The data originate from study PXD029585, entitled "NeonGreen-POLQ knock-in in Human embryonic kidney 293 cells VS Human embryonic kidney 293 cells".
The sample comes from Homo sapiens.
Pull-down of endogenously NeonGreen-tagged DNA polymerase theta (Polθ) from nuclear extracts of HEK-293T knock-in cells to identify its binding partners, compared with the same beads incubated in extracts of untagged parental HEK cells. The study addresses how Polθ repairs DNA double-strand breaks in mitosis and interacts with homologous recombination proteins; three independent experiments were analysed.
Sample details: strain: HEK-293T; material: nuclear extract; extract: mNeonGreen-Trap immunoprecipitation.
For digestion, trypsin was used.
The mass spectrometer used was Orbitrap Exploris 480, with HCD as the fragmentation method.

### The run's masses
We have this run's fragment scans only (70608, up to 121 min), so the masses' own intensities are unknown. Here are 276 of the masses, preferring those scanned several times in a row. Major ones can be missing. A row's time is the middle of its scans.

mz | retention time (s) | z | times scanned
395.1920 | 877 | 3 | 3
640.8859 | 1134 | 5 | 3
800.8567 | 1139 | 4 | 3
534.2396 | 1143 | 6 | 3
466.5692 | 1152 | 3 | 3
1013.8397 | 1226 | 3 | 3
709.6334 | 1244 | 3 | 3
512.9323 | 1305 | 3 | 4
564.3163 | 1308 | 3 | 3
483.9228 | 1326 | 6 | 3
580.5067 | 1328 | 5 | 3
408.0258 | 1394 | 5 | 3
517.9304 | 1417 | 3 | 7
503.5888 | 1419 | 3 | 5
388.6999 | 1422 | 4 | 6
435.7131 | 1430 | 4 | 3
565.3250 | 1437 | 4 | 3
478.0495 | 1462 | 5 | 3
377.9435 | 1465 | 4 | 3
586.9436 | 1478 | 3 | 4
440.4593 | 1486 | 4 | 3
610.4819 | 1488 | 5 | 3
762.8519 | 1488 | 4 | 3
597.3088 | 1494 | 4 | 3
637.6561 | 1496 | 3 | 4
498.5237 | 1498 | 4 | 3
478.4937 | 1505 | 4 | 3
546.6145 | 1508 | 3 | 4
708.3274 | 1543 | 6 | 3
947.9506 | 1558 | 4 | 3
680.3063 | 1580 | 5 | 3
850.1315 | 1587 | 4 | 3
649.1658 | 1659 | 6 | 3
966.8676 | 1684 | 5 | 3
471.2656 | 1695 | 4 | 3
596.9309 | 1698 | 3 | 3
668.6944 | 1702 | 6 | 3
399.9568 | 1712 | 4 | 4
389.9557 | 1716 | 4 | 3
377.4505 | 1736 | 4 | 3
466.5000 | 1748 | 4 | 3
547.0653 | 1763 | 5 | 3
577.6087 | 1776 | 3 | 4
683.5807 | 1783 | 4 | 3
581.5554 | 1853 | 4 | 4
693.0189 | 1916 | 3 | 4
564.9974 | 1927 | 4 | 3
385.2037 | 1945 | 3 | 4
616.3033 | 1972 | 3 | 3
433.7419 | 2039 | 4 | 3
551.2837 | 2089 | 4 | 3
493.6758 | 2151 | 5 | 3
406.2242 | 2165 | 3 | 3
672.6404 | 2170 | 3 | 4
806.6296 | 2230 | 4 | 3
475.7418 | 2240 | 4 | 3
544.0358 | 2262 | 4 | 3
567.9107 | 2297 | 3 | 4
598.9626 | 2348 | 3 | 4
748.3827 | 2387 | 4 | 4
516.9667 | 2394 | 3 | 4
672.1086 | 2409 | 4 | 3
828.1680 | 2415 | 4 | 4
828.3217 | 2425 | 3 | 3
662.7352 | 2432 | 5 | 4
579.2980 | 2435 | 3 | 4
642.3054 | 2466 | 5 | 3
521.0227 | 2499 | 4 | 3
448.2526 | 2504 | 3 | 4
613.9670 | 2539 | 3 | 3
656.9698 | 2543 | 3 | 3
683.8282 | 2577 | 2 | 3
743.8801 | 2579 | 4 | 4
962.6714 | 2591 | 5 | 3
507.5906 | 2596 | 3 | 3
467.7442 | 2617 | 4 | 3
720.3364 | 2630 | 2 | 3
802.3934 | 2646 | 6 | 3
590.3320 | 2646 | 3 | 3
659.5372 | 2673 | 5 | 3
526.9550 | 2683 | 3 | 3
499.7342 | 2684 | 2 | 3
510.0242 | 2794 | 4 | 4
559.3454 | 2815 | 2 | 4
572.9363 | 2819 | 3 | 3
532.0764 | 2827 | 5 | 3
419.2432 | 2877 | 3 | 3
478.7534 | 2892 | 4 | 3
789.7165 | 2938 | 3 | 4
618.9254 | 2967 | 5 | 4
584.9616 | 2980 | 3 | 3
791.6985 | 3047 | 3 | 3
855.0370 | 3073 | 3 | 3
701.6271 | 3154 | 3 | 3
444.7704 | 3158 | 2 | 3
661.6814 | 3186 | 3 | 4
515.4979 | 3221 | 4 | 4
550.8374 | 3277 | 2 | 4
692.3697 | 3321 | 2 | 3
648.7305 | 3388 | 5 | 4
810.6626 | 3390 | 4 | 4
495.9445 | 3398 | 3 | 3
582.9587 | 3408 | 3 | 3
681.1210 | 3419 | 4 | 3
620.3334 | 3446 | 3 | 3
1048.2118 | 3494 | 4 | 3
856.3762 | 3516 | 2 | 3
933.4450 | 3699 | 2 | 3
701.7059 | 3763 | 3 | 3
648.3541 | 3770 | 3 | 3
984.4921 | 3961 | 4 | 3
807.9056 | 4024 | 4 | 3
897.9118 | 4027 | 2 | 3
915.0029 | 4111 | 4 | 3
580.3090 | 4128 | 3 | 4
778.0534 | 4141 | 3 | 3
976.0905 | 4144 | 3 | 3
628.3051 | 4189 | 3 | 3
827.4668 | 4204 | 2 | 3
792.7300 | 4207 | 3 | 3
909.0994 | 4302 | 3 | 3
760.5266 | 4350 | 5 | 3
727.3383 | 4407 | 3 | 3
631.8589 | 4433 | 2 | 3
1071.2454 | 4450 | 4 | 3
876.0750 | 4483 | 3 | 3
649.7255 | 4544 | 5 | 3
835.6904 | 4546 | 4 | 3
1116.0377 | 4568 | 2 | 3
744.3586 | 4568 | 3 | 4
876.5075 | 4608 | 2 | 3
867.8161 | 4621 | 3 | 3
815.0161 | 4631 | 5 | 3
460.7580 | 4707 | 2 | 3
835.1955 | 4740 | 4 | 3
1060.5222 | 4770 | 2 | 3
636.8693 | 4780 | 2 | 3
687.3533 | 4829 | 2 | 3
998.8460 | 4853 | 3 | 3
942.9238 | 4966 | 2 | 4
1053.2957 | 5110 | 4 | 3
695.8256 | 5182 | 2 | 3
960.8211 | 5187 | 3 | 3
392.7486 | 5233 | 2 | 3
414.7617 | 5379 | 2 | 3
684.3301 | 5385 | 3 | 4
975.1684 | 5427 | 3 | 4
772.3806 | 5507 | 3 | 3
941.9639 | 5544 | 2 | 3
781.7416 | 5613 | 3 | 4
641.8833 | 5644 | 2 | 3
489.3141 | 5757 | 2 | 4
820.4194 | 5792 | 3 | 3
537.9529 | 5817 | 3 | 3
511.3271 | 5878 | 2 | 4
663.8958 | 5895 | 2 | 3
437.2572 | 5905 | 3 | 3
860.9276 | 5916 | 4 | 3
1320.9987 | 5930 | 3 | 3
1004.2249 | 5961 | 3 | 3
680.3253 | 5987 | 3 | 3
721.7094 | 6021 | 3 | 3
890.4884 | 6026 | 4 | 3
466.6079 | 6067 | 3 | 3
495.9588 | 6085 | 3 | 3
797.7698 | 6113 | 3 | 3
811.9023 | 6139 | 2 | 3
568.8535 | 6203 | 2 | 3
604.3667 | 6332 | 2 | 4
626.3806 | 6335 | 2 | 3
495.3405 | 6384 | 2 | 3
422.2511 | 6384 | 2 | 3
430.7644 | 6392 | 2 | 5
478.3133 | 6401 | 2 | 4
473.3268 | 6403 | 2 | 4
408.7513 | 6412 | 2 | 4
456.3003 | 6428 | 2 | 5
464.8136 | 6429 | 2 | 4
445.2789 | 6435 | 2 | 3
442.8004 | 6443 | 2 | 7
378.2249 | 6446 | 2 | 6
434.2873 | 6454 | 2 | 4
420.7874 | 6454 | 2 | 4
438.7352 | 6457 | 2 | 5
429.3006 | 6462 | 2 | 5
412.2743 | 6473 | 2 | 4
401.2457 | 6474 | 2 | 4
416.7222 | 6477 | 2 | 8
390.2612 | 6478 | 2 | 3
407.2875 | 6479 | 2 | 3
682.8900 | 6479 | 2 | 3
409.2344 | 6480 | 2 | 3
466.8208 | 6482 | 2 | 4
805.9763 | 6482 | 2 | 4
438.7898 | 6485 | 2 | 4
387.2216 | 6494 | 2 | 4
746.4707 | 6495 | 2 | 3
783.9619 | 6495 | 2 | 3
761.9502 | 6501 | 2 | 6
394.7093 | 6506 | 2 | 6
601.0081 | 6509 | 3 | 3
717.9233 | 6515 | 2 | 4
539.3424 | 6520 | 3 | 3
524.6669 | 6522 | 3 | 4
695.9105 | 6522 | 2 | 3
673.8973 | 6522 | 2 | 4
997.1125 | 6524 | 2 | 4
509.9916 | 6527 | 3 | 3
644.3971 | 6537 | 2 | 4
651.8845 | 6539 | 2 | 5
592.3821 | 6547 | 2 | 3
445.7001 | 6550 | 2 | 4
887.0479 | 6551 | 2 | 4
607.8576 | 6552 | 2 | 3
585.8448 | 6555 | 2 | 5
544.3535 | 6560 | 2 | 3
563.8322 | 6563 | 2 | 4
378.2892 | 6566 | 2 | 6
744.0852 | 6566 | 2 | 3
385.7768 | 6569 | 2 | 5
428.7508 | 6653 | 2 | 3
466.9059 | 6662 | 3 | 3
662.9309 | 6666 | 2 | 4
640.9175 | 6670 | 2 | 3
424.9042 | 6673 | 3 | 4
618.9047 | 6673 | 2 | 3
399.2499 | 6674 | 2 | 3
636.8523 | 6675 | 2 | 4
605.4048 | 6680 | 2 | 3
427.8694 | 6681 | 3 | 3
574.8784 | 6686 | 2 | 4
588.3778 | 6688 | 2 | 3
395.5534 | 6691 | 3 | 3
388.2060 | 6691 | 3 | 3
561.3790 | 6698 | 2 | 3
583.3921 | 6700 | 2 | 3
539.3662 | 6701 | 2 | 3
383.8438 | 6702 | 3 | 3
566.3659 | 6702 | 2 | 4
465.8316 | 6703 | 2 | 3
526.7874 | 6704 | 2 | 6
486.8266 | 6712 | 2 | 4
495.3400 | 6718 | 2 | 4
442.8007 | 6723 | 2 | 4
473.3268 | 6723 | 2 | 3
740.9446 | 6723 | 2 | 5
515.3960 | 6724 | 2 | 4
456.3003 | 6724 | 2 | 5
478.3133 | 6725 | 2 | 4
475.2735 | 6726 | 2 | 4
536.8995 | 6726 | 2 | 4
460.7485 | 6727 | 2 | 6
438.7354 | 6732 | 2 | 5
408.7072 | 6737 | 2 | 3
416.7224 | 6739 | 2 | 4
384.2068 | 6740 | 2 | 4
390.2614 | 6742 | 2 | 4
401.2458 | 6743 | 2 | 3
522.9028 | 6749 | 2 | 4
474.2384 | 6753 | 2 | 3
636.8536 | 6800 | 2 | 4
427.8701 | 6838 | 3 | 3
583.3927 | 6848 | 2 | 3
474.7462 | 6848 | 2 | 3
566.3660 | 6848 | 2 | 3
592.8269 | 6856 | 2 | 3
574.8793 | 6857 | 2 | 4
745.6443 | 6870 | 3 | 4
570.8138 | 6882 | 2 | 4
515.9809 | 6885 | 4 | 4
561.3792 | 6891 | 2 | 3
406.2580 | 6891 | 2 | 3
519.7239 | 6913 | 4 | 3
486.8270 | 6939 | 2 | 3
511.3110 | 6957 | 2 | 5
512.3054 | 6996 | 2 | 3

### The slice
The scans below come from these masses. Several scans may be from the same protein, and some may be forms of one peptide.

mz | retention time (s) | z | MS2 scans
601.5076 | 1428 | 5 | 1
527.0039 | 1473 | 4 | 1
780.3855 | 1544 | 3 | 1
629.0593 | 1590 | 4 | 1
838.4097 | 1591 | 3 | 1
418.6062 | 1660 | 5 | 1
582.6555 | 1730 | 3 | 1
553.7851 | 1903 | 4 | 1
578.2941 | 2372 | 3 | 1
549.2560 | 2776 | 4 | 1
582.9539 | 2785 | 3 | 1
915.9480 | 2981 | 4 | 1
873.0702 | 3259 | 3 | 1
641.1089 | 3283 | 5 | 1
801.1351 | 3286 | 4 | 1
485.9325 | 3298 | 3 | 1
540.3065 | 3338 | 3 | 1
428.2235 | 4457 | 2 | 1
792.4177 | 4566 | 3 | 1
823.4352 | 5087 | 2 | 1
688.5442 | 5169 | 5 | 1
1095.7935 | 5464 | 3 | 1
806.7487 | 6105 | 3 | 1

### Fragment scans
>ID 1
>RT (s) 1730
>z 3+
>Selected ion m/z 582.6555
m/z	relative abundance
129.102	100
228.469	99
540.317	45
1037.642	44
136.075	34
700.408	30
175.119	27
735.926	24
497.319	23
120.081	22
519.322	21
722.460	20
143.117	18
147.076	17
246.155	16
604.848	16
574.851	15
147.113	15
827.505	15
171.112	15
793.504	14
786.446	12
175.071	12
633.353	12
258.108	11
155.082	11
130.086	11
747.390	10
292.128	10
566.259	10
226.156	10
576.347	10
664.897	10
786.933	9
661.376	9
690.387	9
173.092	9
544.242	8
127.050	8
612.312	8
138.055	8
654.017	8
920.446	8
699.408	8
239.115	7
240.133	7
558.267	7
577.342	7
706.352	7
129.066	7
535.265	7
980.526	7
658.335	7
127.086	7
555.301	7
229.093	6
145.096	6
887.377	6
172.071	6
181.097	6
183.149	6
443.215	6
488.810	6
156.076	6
Explained peaks:
- y1, 147.113
- y6, 699.408
- y7, 827.505
- y9, 1037.642
- y9^2, 519.322
- y11^2, 664.897
- y12^2, 700.408
- y13^2, 735.926
- y14^2, 786.446
- b2, 175.071
- y1-H2O, 129.102
- y1-NH3, 130.086
- y10-NH3^2, 574.851
- b3-H2O, 258.108
- a2, 147.076
- imm(Y), 136.075
What it could be:
* SSTAAYQPIKEGRPIK - 0.99
Protein: RecQ-like DNA helicase BLM (BLM, P54132)

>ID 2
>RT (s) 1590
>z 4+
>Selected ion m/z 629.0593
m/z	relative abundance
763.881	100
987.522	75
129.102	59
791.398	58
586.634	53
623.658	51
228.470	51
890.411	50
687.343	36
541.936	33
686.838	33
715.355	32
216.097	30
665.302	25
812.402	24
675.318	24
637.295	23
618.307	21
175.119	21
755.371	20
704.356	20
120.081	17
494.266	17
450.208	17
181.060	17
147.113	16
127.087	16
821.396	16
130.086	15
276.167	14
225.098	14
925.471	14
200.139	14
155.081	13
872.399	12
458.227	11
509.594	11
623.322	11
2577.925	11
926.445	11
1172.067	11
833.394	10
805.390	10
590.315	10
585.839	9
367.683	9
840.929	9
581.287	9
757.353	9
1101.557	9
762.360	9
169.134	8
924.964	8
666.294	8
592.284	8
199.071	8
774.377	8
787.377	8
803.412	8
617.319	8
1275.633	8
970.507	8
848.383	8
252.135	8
Explained peaks:
- y1, 175.119
- y2, 276.167
- y5, 590.315
- y6, 704.356
- y7, 791.398
- y9, 987.522
- y9^2, 494.266
- y10, 1101.557
- y12, 1275.633
- y13^2, 686.838
- y13^3, 458.227
- y14^2, 715.355
- y15^2, 763.881
- y15^3, 509.594
- y16^2, 812.402
- y16^3, 541.936
- y17^2, 840.929
- y19^2, 924.964
- b2, 216.097
- b6, 665.302
- b7, 762.360
- b8, 833.394
- b9, 890.411
- y6-NH3, 687.343
- y7-NH3, 774.377
- y9-NH3, 970.507
- y15-NH3^2, 755.371
- y16-H2O^2, 803.412
- b2-NH3, 199.071
- b9-H2O, 872.399
- a8, 805.390
- int(GP-CO), 127.087
- int(GP), 155.081
- int(GPP), 252.135
- int(PNHT), 450.208
- y19^2 isotope, 925.471
What it could be:
* SQPNHTPAGPPGPSSNPVSNGKETR - 0.99
Protein: SOSS complex subunit B1 (NABP2, Q9BQ15)

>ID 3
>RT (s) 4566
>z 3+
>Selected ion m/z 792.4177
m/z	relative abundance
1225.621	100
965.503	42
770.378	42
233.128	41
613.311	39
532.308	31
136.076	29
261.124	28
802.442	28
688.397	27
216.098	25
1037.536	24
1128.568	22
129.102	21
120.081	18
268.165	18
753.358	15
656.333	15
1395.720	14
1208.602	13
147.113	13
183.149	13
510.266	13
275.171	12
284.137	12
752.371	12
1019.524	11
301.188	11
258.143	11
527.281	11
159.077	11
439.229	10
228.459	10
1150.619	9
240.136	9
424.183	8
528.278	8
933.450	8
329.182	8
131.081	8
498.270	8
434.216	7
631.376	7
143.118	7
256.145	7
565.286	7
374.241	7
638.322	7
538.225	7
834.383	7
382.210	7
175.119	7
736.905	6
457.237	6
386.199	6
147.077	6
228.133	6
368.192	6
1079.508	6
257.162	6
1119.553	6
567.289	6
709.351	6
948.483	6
Explained peaks:
- y1, 147.113
- y2, 275.171
- y3, 374.241
- y5, 532.308
- y6, 631.376
- y7, 688.397
- y8, 802.442
- y9, 965.503
- y10, 1128.568
- y11, 1225.621
- y11^2, 613.311
- y13, 1395.720
- b2, 159.077
- b3, 216.098
- b4, 329.182
- b5, 386.199
- b6, 457.237
- b7, 528.278
- b9, 656.333
- b10, 770.378
- b13, 1037.536
- b14, 1150.619
- y1-H2O, 129.102
- y2-H2O, 257.162
- y2-NH3, 258.143
- y9-NH3, 948.483
- y11-NH3, 1208.602
- b5-H2O, 368.192
- b6-H2O, 439.229
- b7-H2O, 510.266
- b8-H2O, 567.289
- b9-H2O, 638.322
- b10-H2O, 752.371
- b10-NH3, 753.358
- b13-H2O, 1019.524
- a2, 131.081
- a4, 301.188
- int(VQ), 228.133
- int(PY-CO), 233.128
- int(PY), 261.124
- int(PLG), 268.165
- int(NPLG), 382.210
- int(PYY), 424.183
- int(PYYN), 538.225
- imm(Y), 136.076
What it could be:
* SAGLGAAGANPLGLPYYNGVGTVQK - 0.99
Protein: LIM/homeobox protein Lhx2 (LHX2, P50458)

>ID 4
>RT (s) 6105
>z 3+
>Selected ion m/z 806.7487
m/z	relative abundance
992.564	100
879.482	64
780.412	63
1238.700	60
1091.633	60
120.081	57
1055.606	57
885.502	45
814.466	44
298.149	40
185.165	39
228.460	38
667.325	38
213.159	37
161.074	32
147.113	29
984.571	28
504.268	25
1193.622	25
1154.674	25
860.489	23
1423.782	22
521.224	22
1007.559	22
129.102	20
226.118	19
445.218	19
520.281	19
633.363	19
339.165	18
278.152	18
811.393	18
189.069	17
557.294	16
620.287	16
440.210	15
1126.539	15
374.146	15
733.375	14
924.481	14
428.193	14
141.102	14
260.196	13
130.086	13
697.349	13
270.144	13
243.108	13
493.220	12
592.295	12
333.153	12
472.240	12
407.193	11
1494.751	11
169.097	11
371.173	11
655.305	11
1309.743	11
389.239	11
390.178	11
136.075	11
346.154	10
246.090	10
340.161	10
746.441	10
Explained peaks:
- y1, 147.113
- y2, 278.152
- y3, 407.193
- y4, 520.281
- y5, 633.363
- y6, 746.441
- y7, 860.489
- y8, 1007.559
- y10, 1193.622
- y13, 1494.751
- b2, 213.159
- b5, 472.240
- b7, 697.349
- b8, 811.393
- b9, 924.481
- b11, 1126.539
- y1-H2O, 129.102
- y1-NH3, 130.086
- a2, 185.165
- int(AFN), 333.153
- int(PQN), 340.161
- int(PQNLSD), 655.305
- imm(F), 120.081
What it could be:
* VLSGDPQNLSDVDAFNLLLEMK - 0.99
Protein: TraB domain-containing protein (TRABD, Q9H4I3)
Apparently also in the isolation window: GMGGAFVLVLYDEIK, charge 2, m/z 806.43; its peaks: b2 189.069, b3 246.090, y2 260.196, b5 374.146, y3 389.239, y4 504.268, b7 620.287, y5 667.325, y6 780.412, y7 879.482, y8 992.564, y9 1091.633, y10 1238.700, y11 1309.743, y13 1423.782

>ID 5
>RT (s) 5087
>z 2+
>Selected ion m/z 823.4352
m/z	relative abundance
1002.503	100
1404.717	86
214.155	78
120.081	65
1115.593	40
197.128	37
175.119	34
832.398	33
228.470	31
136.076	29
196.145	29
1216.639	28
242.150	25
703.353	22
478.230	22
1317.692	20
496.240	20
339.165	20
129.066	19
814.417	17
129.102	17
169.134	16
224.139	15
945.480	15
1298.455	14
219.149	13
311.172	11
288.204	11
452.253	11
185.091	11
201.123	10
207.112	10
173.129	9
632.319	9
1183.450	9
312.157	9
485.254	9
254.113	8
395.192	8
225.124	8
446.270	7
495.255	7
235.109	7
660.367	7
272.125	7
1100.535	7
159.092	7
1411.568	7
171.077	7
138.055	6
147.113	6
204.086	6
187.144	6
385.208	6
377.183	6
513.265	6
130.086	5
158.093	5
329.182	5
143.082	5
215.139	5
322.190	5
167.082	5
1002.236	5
Explained peaks:
- y1, 175.119
- y2, 322.190
- y3, 485.254
- y4, 632.319
- y5, 703.353
- y6, 832.398
- y7, 945.480
- y8, 1002.503
- y9, 1115.593
- y10, 1216.639
- y11, 1317.692
- y12, 1404.717
- b2, 242.150
- b3, 329.182
- y1-NH3, 158.093
- b2-H2O, 224.139
- b2-NH3, 225.124
- b3-H2O, 311.172
- b3-NH3, 312.157
- b5-H2O, 513.265
- a2, 214.155
- precursor-H2O^2, 814.417
- int(IS-CO), 173.129
- int(TL-CO), 187.144
- int(TL-H2O), 197.128
- int(IS), 201.123
- int(TL), 215.139
- imm(F), 120.081
- imm(Y), 136.076
What it could be:
* QISTTLGIEAFYFR - 0.99
Protein: Zinc finger protein 780A (ZNF780A, O75290)

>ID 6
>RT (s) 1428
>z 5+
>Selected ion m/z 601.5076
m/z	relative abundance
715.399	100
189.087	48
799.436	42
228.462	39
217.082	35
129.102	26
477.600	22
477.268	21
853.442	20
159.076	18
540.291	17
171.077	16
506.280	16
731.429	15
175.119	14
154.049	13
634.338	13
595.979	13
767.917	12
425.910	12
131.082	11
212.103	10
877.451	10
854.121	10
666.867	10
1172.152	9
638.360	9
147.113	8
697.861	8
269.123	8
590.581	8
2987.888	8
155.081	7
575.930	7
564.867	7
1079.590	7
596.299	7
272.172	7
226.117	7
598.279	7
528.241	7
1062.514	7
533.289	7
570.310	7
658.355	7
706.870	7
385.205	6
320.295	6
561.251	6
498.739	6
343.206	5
Explained peaks: no ion series assigned
What it could be: no reliable match

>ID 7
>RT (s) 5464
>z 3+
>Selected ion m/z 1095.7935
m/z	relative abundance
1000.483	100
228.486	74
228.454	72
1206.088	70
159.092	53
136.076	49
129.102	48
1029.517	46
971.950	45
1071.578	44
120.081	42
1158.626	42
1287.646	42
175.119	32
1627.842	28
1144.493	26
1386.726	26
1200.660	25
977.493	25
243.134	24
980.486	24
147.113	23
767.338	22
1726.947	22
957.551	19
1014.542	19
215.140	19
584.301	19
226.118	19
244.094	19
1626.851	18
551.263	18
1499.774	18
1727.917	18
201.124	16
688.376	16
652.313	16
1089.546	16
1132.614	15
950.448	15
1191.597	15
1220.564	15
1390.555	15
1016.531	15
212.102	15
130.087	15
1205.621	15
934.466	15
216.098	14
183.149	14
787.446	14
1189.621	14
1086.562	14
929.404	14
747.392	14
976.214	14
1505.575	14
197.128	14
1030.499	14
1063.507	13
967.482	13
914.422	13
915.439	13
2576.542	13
Explained peaks:
- y1, 147.113
- y5, 551.263
- y6, 652.313
- y7, 767.338
- y8, 914.422
- y12, 1390.555
- y13, 1505.575
- b2, 243.134
- b10, 1063.507
- y1-H2O, 129.102
- y1-NH3, 130.087
- y3-H2O^2, 159.092
- a2, 215.140
- imm(F), 120.081
What it could be:
* LEFSSSPDSLSTINDWDDMDDFDTSETSK isolated at M+1 - 0.90
Protein: RecQ-like DNA helicase BLM (BLM, P54132)

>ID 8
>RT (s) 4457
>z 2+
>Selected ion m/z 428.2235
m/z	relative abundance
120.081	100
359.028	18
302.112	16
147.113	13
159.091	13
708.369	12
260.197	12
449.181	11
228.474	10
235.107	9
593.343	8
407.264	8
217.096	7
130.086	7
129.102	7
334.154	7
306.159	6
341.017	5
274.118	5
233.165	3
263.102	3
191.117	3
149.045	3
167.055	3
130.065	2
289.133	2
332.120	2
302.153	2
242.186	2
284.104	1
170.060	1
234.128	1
Explained peaks: no ion series assigned
What it could be: not identified

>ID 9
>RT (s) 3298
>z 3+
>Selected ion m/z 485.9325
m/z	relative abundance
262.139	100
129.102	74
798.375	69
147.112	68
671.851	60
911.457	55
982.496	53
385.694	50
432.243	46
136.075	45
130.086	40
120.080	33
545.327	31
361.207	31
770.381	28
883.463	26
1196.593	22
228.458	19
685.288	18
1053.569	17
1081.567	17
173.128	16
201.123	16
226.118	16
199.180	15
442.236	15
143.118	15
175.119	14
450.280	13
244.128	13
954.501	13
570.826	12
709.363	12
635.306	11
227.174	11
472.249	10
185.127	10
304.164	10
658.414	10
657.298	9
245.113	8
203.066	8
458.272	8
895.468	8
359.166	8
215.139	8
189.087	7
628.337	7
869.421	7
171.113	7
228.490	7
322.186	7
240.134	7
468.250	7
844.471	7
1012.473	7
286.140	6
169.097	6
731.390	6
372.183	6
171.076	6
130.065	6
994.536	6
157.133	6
Explained peaks:
- y1, 147.112
- y2, 262.139
- y3, 361.207
- y4, 432.243
- y5, 545.327
- y6, 658.414
- y9^2, 570.826
- y10^2, 628.337
- y11^2, 671.851
- b2, 201.123
- b4, 472.249
- b5, 635.306
- b6, 798.375
- b7, 911.457
- y1-H2O, 129.102
- y1-NH3, 130.086
- y2-H2O, 244.128
- y2-NH3, 245.113
- a2, 173.128
- a6, 770.381
- a7, 883.463
- int(AV-CO), 143.118
- int(LA-CO), 157.133
- int(AV), 171.113
- int(LA), 185.127
- int(LL-CO), 199.180
- int(SD), 203.066
- int(LL), 227.174
- int(AVD), 286.140
- int(SDR), 359.166
- imm(Y), 136.075
What it could be:
* ISDRYYLLAVDK - 0.99
Protein: LIM/homeobox protein Lhx2 (LHX2, P50458) (or a close relative)

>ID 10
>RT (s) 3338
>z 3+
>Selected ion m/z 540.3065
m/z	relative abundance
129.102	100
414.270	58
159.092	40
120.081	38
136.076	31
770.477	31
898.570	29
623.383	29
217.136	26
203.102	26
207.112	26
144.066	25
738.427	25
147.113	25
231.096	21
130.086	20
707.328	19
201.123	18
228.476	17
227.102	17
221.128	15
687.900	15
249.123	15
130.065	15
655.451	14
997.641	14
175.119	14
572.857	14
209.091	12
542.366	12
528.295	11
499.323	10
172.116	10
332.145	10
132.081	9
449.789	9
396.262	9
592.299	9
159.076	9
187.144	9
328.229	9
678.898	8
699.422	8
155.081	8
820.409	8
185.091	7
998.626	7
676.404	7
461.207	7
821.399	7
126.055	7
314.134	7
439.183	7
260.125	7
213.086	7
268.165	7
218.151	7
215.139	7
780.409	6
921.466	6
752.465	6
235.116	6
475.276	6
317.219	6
Explained peaks:
- y1, 147.113
- y3, 317.219
- y4, 414.270
- y5, 542.366
- y6, 655.451
- y6^2, 328.229
- y7, 770.477
- y8, 898.570
- y8^2, 449.789
- y9, 997.641
- y9^2, 499.323
- y10^2, 572.857
- y11^2, 623.383
- y12^2, 687.900
- y13^2, 738.427
- b1, 144.066
- y1-H2O, 129.102
- y1-NH3, 130.086
- y4-H2O, 396.262
- y7-H2O, 752.465
- y12-H2O^2, 678.898
- b2-H2O, 227.102
- int(PG), 155.081
- int(TE-CO), 203.102
- int(TE-H2O), 213.086
- int(TF-CO), 221.128
- int(TE), 231.096
- int(TF), 249.123
- int(PGL), 268.165
- int(TET-H2O), 314.134
- int(TET), 332.145
- imm(F), 120.081
What it could be:
* (+42.01)-TTETFVKDIKPGLK - 0.99
Protein: SOSS complex subunit B1 (NABP2, Q9BQ15)

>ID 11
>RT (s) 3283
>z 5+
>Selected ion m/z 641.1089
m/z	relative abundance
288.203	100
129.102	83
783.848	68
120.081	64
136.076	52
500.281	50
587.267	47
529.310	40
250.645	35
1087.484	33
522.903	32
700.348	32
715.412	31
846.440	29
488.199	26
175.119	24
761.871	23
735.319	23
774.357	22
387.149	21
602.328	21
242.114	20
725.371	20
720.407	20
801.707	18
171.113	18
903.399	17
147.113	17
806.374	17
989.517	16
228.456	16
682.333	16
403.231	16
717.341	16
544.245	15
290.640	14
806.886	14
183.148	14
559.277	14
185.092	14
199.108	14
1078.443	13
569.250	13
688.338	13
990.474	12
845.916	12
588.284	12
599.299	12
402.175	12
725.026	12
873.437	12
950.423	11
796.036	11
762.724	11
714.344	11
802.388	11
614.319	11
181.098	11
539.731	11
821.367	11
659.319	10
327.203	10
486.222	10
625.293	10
Explained peaks:
- y1, 175.119
- y2, 288.203
- y3, 403.231
- y4, 500.281
- y4^2, 250.645
- y5, 614.319
- y6, 717.341
- y8, 903.399
- y10, 1087.484
- y10^2, 544.245
- y15^2, 806.374
- y21^3, 801.707
- b2, 199.108
- b5, 488.199
- b6, 587.267
- b7, 700.348
- b2-H2O, 181.098
- b6-H2O, 569.250
- a2, 171.113
- int(PS), 185.092
- int(PSG), 242.114
- int(PSSD), 387.149
- int(PSSDV), 486.222
- int(PSSDVL), 599.299
- imm(F), 120.081
- imm(Y), 136.076
What it could be:
* TPSSDVLVFDYTKHPSKPDPSGECNPDLR - 0.99
Protein: Histone-binding protein RBBP4 (RBBP4, Q09028)

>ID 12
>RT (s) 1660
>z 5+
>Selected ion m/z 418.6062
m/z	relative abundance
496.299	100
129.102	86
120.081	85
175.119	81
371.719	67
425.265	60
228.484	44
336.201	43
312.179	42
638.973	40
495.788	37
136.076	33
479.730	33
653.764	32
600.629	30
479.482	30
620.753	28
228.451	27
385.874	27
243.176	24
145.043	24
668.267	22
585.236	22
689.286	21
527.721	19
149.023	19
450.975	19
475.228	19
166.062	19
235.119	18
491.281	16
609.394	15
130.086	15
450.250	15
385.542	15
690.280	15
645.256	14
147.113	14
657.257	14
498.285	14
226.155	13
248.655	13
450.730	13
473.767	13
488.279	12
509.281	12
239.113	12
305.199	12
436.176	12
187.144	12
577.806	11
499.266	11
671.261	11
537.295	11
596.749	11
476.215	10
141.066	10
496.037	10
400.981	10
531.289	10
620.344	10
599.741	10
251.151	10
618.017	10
Explained peaks:
- y1, 175.119
- y6^2, 336.201
- y7^2, 371.719
- y9^2, 473.767
- b2, 239.113
- b17^3, 638.973
- y4-NH3, 498.285
- imm(F), 120.081
- imm(Y), 136.076
What it could be:
* THHEMKEYSGFAGVSRPR - 0.90
Protein: Bcl-2-associated transcription factor 1 (BCLAF1, Q9NYF8)

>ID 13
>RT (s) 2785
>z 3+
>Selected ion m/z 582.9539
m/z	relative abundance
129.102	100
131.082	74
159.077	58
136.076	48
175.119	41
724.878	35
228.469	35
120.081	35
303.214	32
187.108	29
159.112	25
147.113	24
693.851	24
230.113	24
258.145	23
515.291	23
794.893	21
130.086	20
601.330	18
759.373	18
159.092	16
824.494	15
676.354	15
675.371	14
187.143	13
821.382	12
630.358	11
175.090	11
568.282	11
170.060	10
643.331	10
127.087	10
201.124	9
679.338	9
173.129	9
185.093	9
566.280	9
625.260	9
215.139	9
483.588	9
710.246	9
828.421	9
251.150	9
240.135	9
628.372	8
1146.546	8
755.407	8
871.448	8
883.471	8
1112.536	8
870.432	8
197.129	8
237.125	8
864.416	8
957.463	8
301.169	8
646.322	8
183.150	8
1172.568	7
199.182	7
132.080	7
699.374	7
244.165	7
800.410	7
Explained peaks:
- y1, 147.113
- y9, 1172.568
- y10^2, 643.331
- y11^2, 693.851
- y12^2, 759.373
- y13^2, 794.893
- b2, 159.077
- b3, 230.113
- y1-H2O, 129.102
- y1-NH3, 130.086
- y2-NH3, 258.145
- a2, 131.082
- imm(F), 120.081
- imm(Y), 136.076
What it could be:
* SAAMTLNERFTSYQK - 0.90
Protein: Bcl-2-associated transcription factor 1 (BCLAF1, Q9NYF8)

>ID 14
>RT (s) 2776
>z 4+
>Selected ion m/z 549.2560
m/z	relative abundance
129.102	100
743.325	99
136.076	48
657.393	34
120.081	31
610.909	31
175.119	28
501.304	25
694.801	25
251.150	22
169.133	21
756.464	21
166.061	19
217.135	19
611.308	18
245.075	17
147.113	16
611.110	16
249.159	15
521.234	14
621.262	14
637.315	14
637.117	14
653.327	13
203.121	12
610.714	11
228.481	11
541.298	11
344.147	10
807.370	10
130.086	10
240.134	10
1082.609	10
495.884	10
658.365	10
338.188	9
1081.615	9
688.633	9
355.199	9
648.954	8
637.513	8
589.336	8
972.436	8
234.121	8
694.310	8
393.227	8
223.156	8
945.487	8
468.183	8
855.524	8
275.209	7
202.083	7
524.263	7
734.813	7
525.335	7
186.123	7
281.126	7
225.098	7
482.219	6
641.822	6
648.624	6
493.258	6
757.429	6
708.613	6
Explained peaks:
- y1, 175.119
- y3, 393.227
- y10^2, 621.262
- y11^2, 694.801
- y12^2, 743.325
- y12^3, 495.884
- y13^2, 807.370
- y16^2, 972.436
- y16^3, 648.624
- y17^3, 694.310
- b2, 251.150
- b3, 338.188
- y12-NH3^2, 734.813
- a2, 223.156
- int(EKP), 355.199
- int(HSNE), 468.183
- imm(F), 120.081
- y16^3 isotope, 648.954
What it could be:
* IHSNEKPFVCRE(-18.01)CEM(+15.99)AFR - 0.45
* IHSNEKPFVCRECE(-18.01)M(+15.99)AFR - 0.40
Protein: Zinc finger protein 780A (ZNF780A, O75290) (or a close relative)

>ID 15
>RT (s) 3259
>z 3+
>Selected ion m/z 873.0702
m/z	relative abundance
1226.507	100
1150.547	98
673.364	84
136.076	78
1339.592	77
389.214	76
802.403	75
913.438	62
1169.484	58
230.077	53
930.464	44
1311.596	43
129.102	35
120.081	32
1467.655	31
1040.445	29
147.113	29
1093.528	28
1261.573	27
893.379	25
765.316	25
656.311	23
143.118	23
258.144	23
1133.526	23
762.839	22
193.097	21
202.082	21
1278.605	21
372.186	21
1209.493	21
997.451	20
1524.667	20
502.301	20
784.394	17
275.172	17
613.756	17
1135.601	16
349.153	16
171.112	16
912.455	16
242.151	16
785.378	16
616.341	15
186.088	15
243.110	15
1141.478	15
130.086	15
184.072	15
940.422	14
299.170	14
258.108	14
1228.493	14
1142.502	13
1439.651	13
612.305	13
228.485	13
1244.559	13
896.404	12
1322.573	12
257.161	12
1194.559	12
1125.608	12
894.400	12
Explained peaks:
- y1, 147.113
- y2, 275.172
- y3, 389.214
- y4, 502.301
- y5, 616.341
- y6, 673.364
- y7, 802.403
- y8, 930.464
- y9, 1093.528
- y10, 1150.547
- y11, 1278.605
- y20^2, 1194.559
- b2, 230.077
- b6, 765.316
- b7, 893.379
- b8, 1040.445
- b9, 1169.484
- b10, 1226.507
- b10^2, 613.756
- b11, 1339.592
- b12, 1467.655
- b13, 1524.667
- b13^2, 762.839
- y1-H2O, 129.102
- y1-NH3, 130.086
- y2-H2O, 257.161
- y2-NH3, 258.144
- y3-NH3, 372.186
- y7-H2O, 784.394
- y7-NH3, 785.378
- y8-H2O, 912.455
- y8-NH3, 913.438
- y10-NH3, 1133.526
- y11-NH3, 1261.573
- b10-NH3, 1209.493
- b11-NH3, 1322.573
- a2, 202.082
- a11, 1311.596
- a12, 1439.651
- int(GL-CO), 143.118
- int(GL), 171.112
- int(QG), 186.088
- int(LQ), 242.151
- int(NQ), 243.110
- int(QE), 258.108
- int(GLQ), 299.170
- int(QGY), 349.153
- imm(F), 120.081
- imm(Y), 136.076
What it could be:
* NDSEYRQFEGLQGYQEGNINQK - 0.99
Protein: Zinc finger protein 780A (ZNF780A, O75290)

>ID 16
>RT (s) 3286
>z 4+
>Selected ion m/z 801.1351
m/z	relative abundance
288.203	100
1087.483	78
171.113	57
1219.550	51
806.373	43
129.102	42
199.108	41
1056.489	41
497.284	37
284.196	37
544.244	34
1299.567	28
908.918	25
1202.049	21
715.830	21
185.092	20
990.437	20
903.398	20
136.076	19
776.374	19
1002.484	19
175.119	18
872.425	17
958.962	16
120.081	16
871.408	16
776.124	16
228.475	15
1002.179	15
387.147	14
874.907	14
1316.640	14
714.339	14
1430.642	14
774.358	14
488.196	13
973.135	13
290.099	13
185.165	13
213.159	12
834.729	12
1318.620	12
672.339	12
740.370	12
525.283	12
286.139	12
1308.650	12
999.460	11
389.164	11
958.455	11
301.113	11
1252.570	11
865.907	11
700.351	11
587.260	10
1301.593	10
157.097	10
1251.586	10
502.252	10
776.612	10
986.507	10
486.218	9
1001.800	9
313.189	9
The same neutral mass as scan 11, at another charge and at about the same time. The peaks in common include scan 11's b6, b7, y1, y2, y8, y10, y10^2 and y15^2.
Explained peaks:
- y1, 175.119
- y2, 288.203
- y8, 903.398
- y9, 990.437
- y10, 1087.483
- y10^2, 544.244
- y12, 1299.567
- y13^2, 714.339
- y15^2, 806.373
- y16^2, 874.907
- y21^2, 1202.049
- y22^2, 1251.586
- y22^3, 834.729
- y23^3, 872.425
- y27^3, 1001.800
- b2, 199.108
- b3, 286.139
- b5, 488.196
- b6, 587.260
- b7, 700.351
- y16-H2O^2, 865.907
- a2, 171.113
- int(PS-CO), 157.097
- int(PS), 185.092
- int(VL-CO), 185.165
- int(VL), 213.159
- int(SSD), 290.099
- int(PSK), 313.189
- int(SSDV), 389.164
- int(PSSDV), 486.218
- imm(F), 120.081
- imm(Y), 136.076
What it could be:
* TPSSDVLVFDYTKHPSKPDPSGECNPDLR - 0.98
Protein: Histone-binding protein RBBP4 (RBBP4, Q09028)
Apparently also in the isolation window: VALVYGQMNEPPGAR, charge 2, m/z 801.41; its peaks: b3 284.196, y5 497.284, y7 740.370, y8 871.408, y10 1056.489, y11 1219.550, y12 1318.620

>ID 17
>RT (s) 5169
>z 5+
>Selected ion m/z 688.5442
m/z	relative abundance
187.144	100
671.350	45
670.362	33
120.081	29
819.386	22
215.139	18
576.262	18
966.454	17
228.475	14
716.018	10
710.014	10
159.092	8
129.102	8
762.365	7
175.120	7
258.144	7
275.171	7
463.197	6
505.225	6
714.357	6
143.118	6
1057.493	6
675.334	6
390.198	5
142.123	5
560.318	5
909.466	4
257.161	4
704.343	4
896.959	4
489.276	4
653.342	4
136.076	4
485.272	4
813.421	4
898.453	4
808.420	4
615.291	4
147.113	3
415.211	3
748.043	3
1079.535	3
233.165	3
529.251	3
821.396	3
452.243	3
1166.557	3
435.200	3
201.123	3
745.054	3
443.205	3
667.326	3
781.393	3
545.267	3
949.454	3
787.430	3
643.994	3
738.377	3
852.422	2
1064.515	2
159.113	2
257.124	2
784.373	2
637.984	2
Explained peaks:
- y1, 147.113
- y2, 275.171
- y3, 390.198
- y4, 505.225
- y5, 576.262
- y6, 675.334
- y7, 762.365
- y8, 819.386
- y9, 966.454
- y10, 1079.535
- y16^2, 898.453
- b2, 215.139
- b8^2, 415.211
- y1-H2O, 129.102
- y2-H2O, 257.161
- y2-NH3, 258.144
- a2, 187.144
- int(SL), 201.123
- int(FTGH), 443.205
- imm(F), 120.081
- imm(W), 159.092
What it could be:
* TIFTGHTAVVEDVSWHLLHESLFGSVADDQK - 0.90
Protein: Histone-binding protein RBBP4 (RBBP4, Q09028)

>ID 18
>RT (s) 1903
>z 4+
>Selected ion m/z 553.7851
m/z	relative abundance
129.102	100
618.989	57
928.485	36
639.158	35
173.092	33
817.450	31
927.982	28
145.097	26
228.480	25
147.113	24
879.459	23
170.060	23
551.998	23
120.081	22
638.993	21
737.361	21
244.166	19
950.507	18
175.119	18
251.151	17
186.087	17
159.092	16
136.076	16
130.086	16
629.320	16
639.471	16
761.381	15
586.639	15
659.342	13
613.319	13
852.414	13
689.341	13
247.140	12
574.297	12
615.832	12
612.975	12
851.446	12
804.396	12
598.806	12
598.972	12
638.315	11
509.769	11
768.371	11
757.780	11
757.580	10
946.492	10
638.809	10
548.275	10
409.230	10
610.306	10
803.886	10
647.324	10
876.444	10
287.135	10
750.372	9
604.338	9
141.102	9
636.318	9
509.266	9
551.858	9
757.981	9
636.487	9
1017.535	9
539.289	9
Explained peaks:
- y1, 147.113
- y8, 817.450
- y8^2, 409.230
- y9, 946.492
- y10, 1017.535
- y10^2, 509.266
- y17^2, 879.459
- y17^3, 586.639
- y18^2, 927.982
- y18^3, 618.989
- b2, 173.092
- b21^3, 689.341
- y1-H2O, 129.102
- y1-NH3, 130.086
- y9-H2O, 928.485
- b8-NH3, 750.372
- a2, 145.097
- int(TGQ), 287.135
- y10^2 isotope, 509.769
What it could be:
* ATGQPPSKEGLEAEGGGLRETK - 0.90
Protein: RNA exonuclease 1 homolog (REXO1, Q8N1G1)

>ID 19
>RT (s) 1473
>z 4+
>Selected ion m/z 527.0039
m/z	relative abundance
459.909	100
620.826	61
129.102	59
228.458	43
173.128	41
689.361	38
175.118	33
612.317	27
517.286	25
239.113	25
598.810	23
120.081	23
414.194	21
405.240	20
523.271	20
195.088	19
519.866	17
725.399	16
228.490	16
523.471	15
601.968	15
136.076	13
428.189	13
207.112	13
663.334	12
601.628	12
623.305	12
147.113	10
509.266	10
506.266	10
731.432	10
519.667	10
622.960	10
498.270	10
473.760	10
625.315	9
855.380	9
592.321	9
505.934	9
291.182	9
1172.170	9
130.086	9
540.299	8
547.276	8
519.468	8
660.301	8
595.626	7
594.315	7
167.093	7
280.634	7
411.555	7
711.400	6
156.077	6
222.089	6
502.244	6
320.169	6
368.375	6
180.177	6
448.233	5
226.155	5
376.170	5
Compared with scan 12, the neutral mass is about 15.99 Da heavier. Recurring here: that scan's b2, y1 and y9^2.
Explained peaks:
- y1, 175.118
- y9^2, 473.760
- y10^2, 517.286
- y11^2, 598.810
- y12^2, 663.334
- y16^3, 622.960
- b2, 239.113
- b3, 376.170
- y4-NH3, 498.270
- y7-NH3, 725.399
- imm(F), 120.081
- imm(Y), 136.076
What it could be:
* THHEM(+15.99)KEYSGFAGVSRPR - 0.90
Protein: Bcl-2-associated transcription factor 1 (BCLAF1, Q9NYF8)

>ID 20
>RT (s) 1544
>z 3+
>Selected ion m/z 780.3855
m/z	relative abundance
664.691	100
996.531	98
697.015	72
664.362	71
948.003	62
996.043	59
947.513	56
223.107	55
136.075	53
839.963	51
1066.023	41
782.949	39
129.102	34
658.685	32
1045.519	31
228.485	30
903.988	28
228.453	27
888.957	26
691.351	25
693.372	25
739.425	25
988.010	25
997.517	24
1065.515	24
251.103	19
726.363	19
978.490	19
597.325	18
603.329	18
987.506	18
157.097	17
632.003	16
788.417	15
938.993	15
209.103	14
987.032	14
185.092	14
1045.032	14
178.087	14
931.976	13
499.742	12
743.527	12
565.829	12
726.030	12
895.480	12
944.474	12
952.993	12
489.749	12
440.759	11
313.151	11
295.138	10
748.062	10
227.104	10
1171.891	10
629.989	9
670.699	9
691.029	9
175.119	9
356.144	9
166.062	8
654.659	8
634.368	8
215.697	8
Explained peaks:
- y8, 978.490
- y8^2, 489.749
- y13^2, 788.417
- y15^2, 888.957
- y16^2, 952.993
- y18^2, 1045.032
- y19^3, 726.030
- b2, 251.103
- y1-H2O, 129.102
- y8-H3PO4^2, 440.759
- y10-H3PO4^2, 565.829
- y11-H3PO4^2, 634.368
- y13-H3PO4^2, 739.425
- y14-H3PO4^2, 782.949
- y15-H3PO4^2, 839.963
- y16-H3PO4^2, 903.988
- y16-NH3^2, 944.474
- y17-H3PO4^2, 947.513
- y17-H2O^2, 987.506
- y18-H3PO4^2, 996.043
- a2, 223.107
- int(PSQ), 313.151
- imm(Y), 136.075
- y19^3 isotope, 726.363
- y17-H2O^2 isotope, 988.010
What it could be:
* YSPSQNSPIHHIPSRRS(+79.97)PAK - 0.70
* YSPSQNSPIHHIPS(+79.97)RRSPAK - 0.15
Protein: Bcl-2-associated transcription factor 1 (BCLAF1, Q9NYF8)

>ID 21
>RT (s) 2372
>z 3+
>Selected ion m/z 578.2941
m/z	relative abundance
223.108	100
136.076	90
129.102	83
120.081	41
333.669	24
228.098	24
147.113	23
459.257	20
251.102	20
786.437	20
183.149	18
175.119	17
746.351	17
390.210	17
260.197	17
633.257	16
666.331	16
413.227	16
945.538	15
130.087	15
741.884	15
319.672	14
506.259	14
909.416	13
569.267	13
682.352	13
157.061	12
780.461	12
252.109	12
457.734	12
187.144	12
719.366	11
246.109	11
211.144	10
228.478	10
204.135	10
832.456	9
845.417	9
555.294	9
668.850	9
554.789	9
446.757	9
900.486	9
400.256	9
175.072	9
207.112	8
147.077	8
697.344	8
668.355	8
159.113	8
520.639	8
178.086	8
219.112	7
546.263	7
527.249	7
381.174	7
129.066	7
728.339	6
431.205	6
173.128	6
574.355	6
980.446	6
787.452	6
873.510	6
Explained peaks:
- y1, 147.113
- y2, 260.197
- y5, 574.355
- y7, 786.437
- y8, 900.486
- y12^2, 668.355
- y13^2, 741.884
- b2, 251.102
- y1-H2O, 129.102
- y1-NH3, 130.087
- b13-H2O^2, 728.339
- a2, 223.108
- int(PDAKD), 527.249
- imm(F), 120.081
- imm(Y), 136.076
- y12^2 isotope, 668.850
What it could be:
* SYFAINHNPDAKDLK - 0.99
Protein: LIM/homeobox protein Lhx2 (LHX2, P50458) (or a close relative)

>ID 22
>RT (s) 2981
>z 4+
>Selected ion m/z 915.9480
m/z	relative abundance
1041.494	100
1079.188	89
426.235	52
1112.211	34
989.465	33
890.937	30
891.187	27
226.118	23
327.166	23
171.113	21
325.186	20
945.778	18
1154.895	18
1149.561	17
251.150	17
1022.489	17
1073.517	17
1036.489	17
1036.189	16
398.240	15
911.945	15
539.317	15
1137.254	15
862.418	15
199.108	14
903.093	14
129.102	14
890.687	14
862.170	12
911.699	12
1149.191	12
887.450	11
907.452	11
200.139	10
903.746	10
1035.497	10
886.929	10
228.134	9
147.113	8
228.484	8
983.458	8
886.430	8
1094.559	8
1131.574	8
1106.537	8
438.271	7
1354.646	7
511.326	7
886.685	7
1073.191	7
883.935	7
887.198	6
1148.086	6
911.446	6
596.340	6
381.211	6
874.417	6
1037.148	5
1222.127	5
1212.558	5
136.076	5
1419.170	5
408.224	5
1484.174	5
Explained peaks: no ion series assigned
What it could be: unidentified

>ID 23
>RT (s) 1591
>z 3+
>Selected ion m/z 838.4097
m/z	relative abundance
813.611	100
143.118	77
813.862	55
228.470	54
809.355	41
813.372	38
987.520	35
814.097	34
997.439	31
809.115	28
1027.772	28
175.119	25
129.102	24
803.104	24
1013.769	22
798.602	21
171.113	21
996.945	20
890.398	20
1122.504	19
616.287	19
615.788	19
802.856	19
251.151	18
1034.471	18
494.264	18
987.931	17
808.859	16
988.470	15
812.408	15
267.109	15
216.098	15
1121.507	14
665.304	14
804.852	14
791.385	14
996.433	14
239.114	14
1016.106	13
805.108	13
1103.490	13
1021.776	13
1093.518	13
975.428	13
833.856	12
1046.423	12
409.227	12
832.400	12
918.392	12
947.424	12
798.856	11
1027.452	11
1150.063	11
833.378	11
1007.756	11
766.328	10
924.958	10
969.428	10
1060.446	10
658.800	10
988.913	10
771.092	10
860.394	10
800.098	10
The same neutral mass as scan 2, in a different charge state and at about the same time. The peaks in common include that scan's b8, b9, y1, y7, y9, y9^2, y16^2 and y19^2.
Explained peaks:
- y1, 175.119
- y7, 791.385
- y9, 987.520
- y9^2, 494.264
- y16^2, 812.408
- y19^2, 924.958
- b2, 216.098
- b6, 665.304
- b8, 833.378
- b9, 890.398
- precursor-H2O^3, 832.400
What it could be:
* SQPNHTPAGPPGPSSNPVSNGKETR - 0.90
Protein: SOSS complex subunit B1 (NABP2, Q9BQ15)

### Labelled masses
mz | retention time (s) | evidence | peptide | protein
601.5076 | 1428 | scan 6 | unlabelled | -
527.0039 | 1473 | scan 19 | THHEM(+15.99)KEYSGFAGVSRPR | BCLAF1
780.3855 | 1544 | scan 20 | YSPSQNSPIHHIPSRRS(+79.97)PAK (site uncertain) | BCLAF1
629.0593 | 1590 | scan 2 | SQPNHTPAGPPGPSSNPVSNGKETR | NABP2
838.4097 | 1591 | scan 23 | SQPNHTPAGPPGPSSNPVSNGKETR | NABP2
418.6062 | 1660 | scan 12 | THHEMKEYSGFAGVSRPR | BCLAF1
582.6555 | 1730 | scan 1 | SSTAAYQPIKEGRPIK | BLM
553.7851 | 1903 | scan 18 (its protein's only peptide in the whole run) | ATGQPPSKEGLEAEGGGLRETK | REXO1 (rests on one peptide)
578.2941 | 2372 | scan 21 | SYFAINHNPDAKDLK | LHX2 (or a close relative)
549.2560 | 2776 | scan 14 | IHSNEKPFVCRE(-18.01)CEM(+15.99)AFR (site uncertain) | ZNF780A (or a close relative)
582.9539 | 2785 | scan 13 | SAAMTLNERFTSYQK | BCLAF1
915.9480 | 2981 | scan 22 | unlabelled | -
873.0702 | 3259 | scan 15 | NDSEYRQFEGLQGYQEGNINQK | ZNF780A
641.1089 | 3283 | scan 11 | TPSSDVLVFDYTKHPSKPDPSGECNPDLR | RBBP4
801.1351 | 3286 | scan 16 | TPSSDVLVFDYTKHPSKPDPSGECNPDLR | RBBP4
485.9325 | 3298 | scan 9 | ISDRYYLLAVDK | LHX2 (or a close relative)
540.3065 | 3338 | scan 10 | (+42.01)-TTETFVKDIKPGLK | NABP2
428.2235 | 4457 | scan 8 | unlabelled | -
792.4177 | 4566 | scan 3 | SAGLGAAGANPLGLPYYNGVGTVQK | LHX2
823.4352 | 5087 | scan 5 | QISTTLGIEAFYFR | ZNF780A
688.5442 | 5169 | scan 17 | TIFTGHTAVVEDVSWHLLHESLFGSVADDQK | RBBP4
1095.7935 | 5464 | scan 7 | LEFSSSPDSLSTINDWDDMDDFDTSETSK isolated at M+1 | BLM
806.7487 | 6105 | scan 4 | VLSGDPQNLSDVDAFNLLLEMK | TRABD

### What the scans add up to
- Scans 1 and 7: 2 peptides of RecQ-like DNA helicase BLM (BLM, P54132). These scans cover residues 139-167 and 579-594 of its 1417 residues.
- Scans 2, 10 and 23: 2 peptides of SOSS complex subunit B1 (NABP2, Q9BQ15). These scans cover residues 2-15 and 182-206 of its 211 residues.
- Scans 3, 9 and 21: 3 peptides of LIM/homeobox protein Lhx2 (LHX2, P50458). These scans cover residues 60-71, 198-222 and 283-297 of its 406 residues. 2 of the peptides could also come from a close relative.
- Scans 5, 14 and 15: 3 peptides of Zinc finger protein 780A (ZNF780A, O75290). These scans cover residues 106-141 and 438-455 of its 641 residues. 1 of the peptides could also come from a close relative.
- Scans 11, 16 and 17: 2 peptides of Histone-binding protein RBBP4 (RBBP4, Q09028). These scans cover residues 144-172 and 221-251 of its 425 residues.
- Scans 12, 13, 19 and 20: 3 peptides of Bcl-2-associated transcription factor 1 (BCLAF1, Q9NYF8). These scans cover residues 284-303, 623-637 and 779-796 of its 920 residues.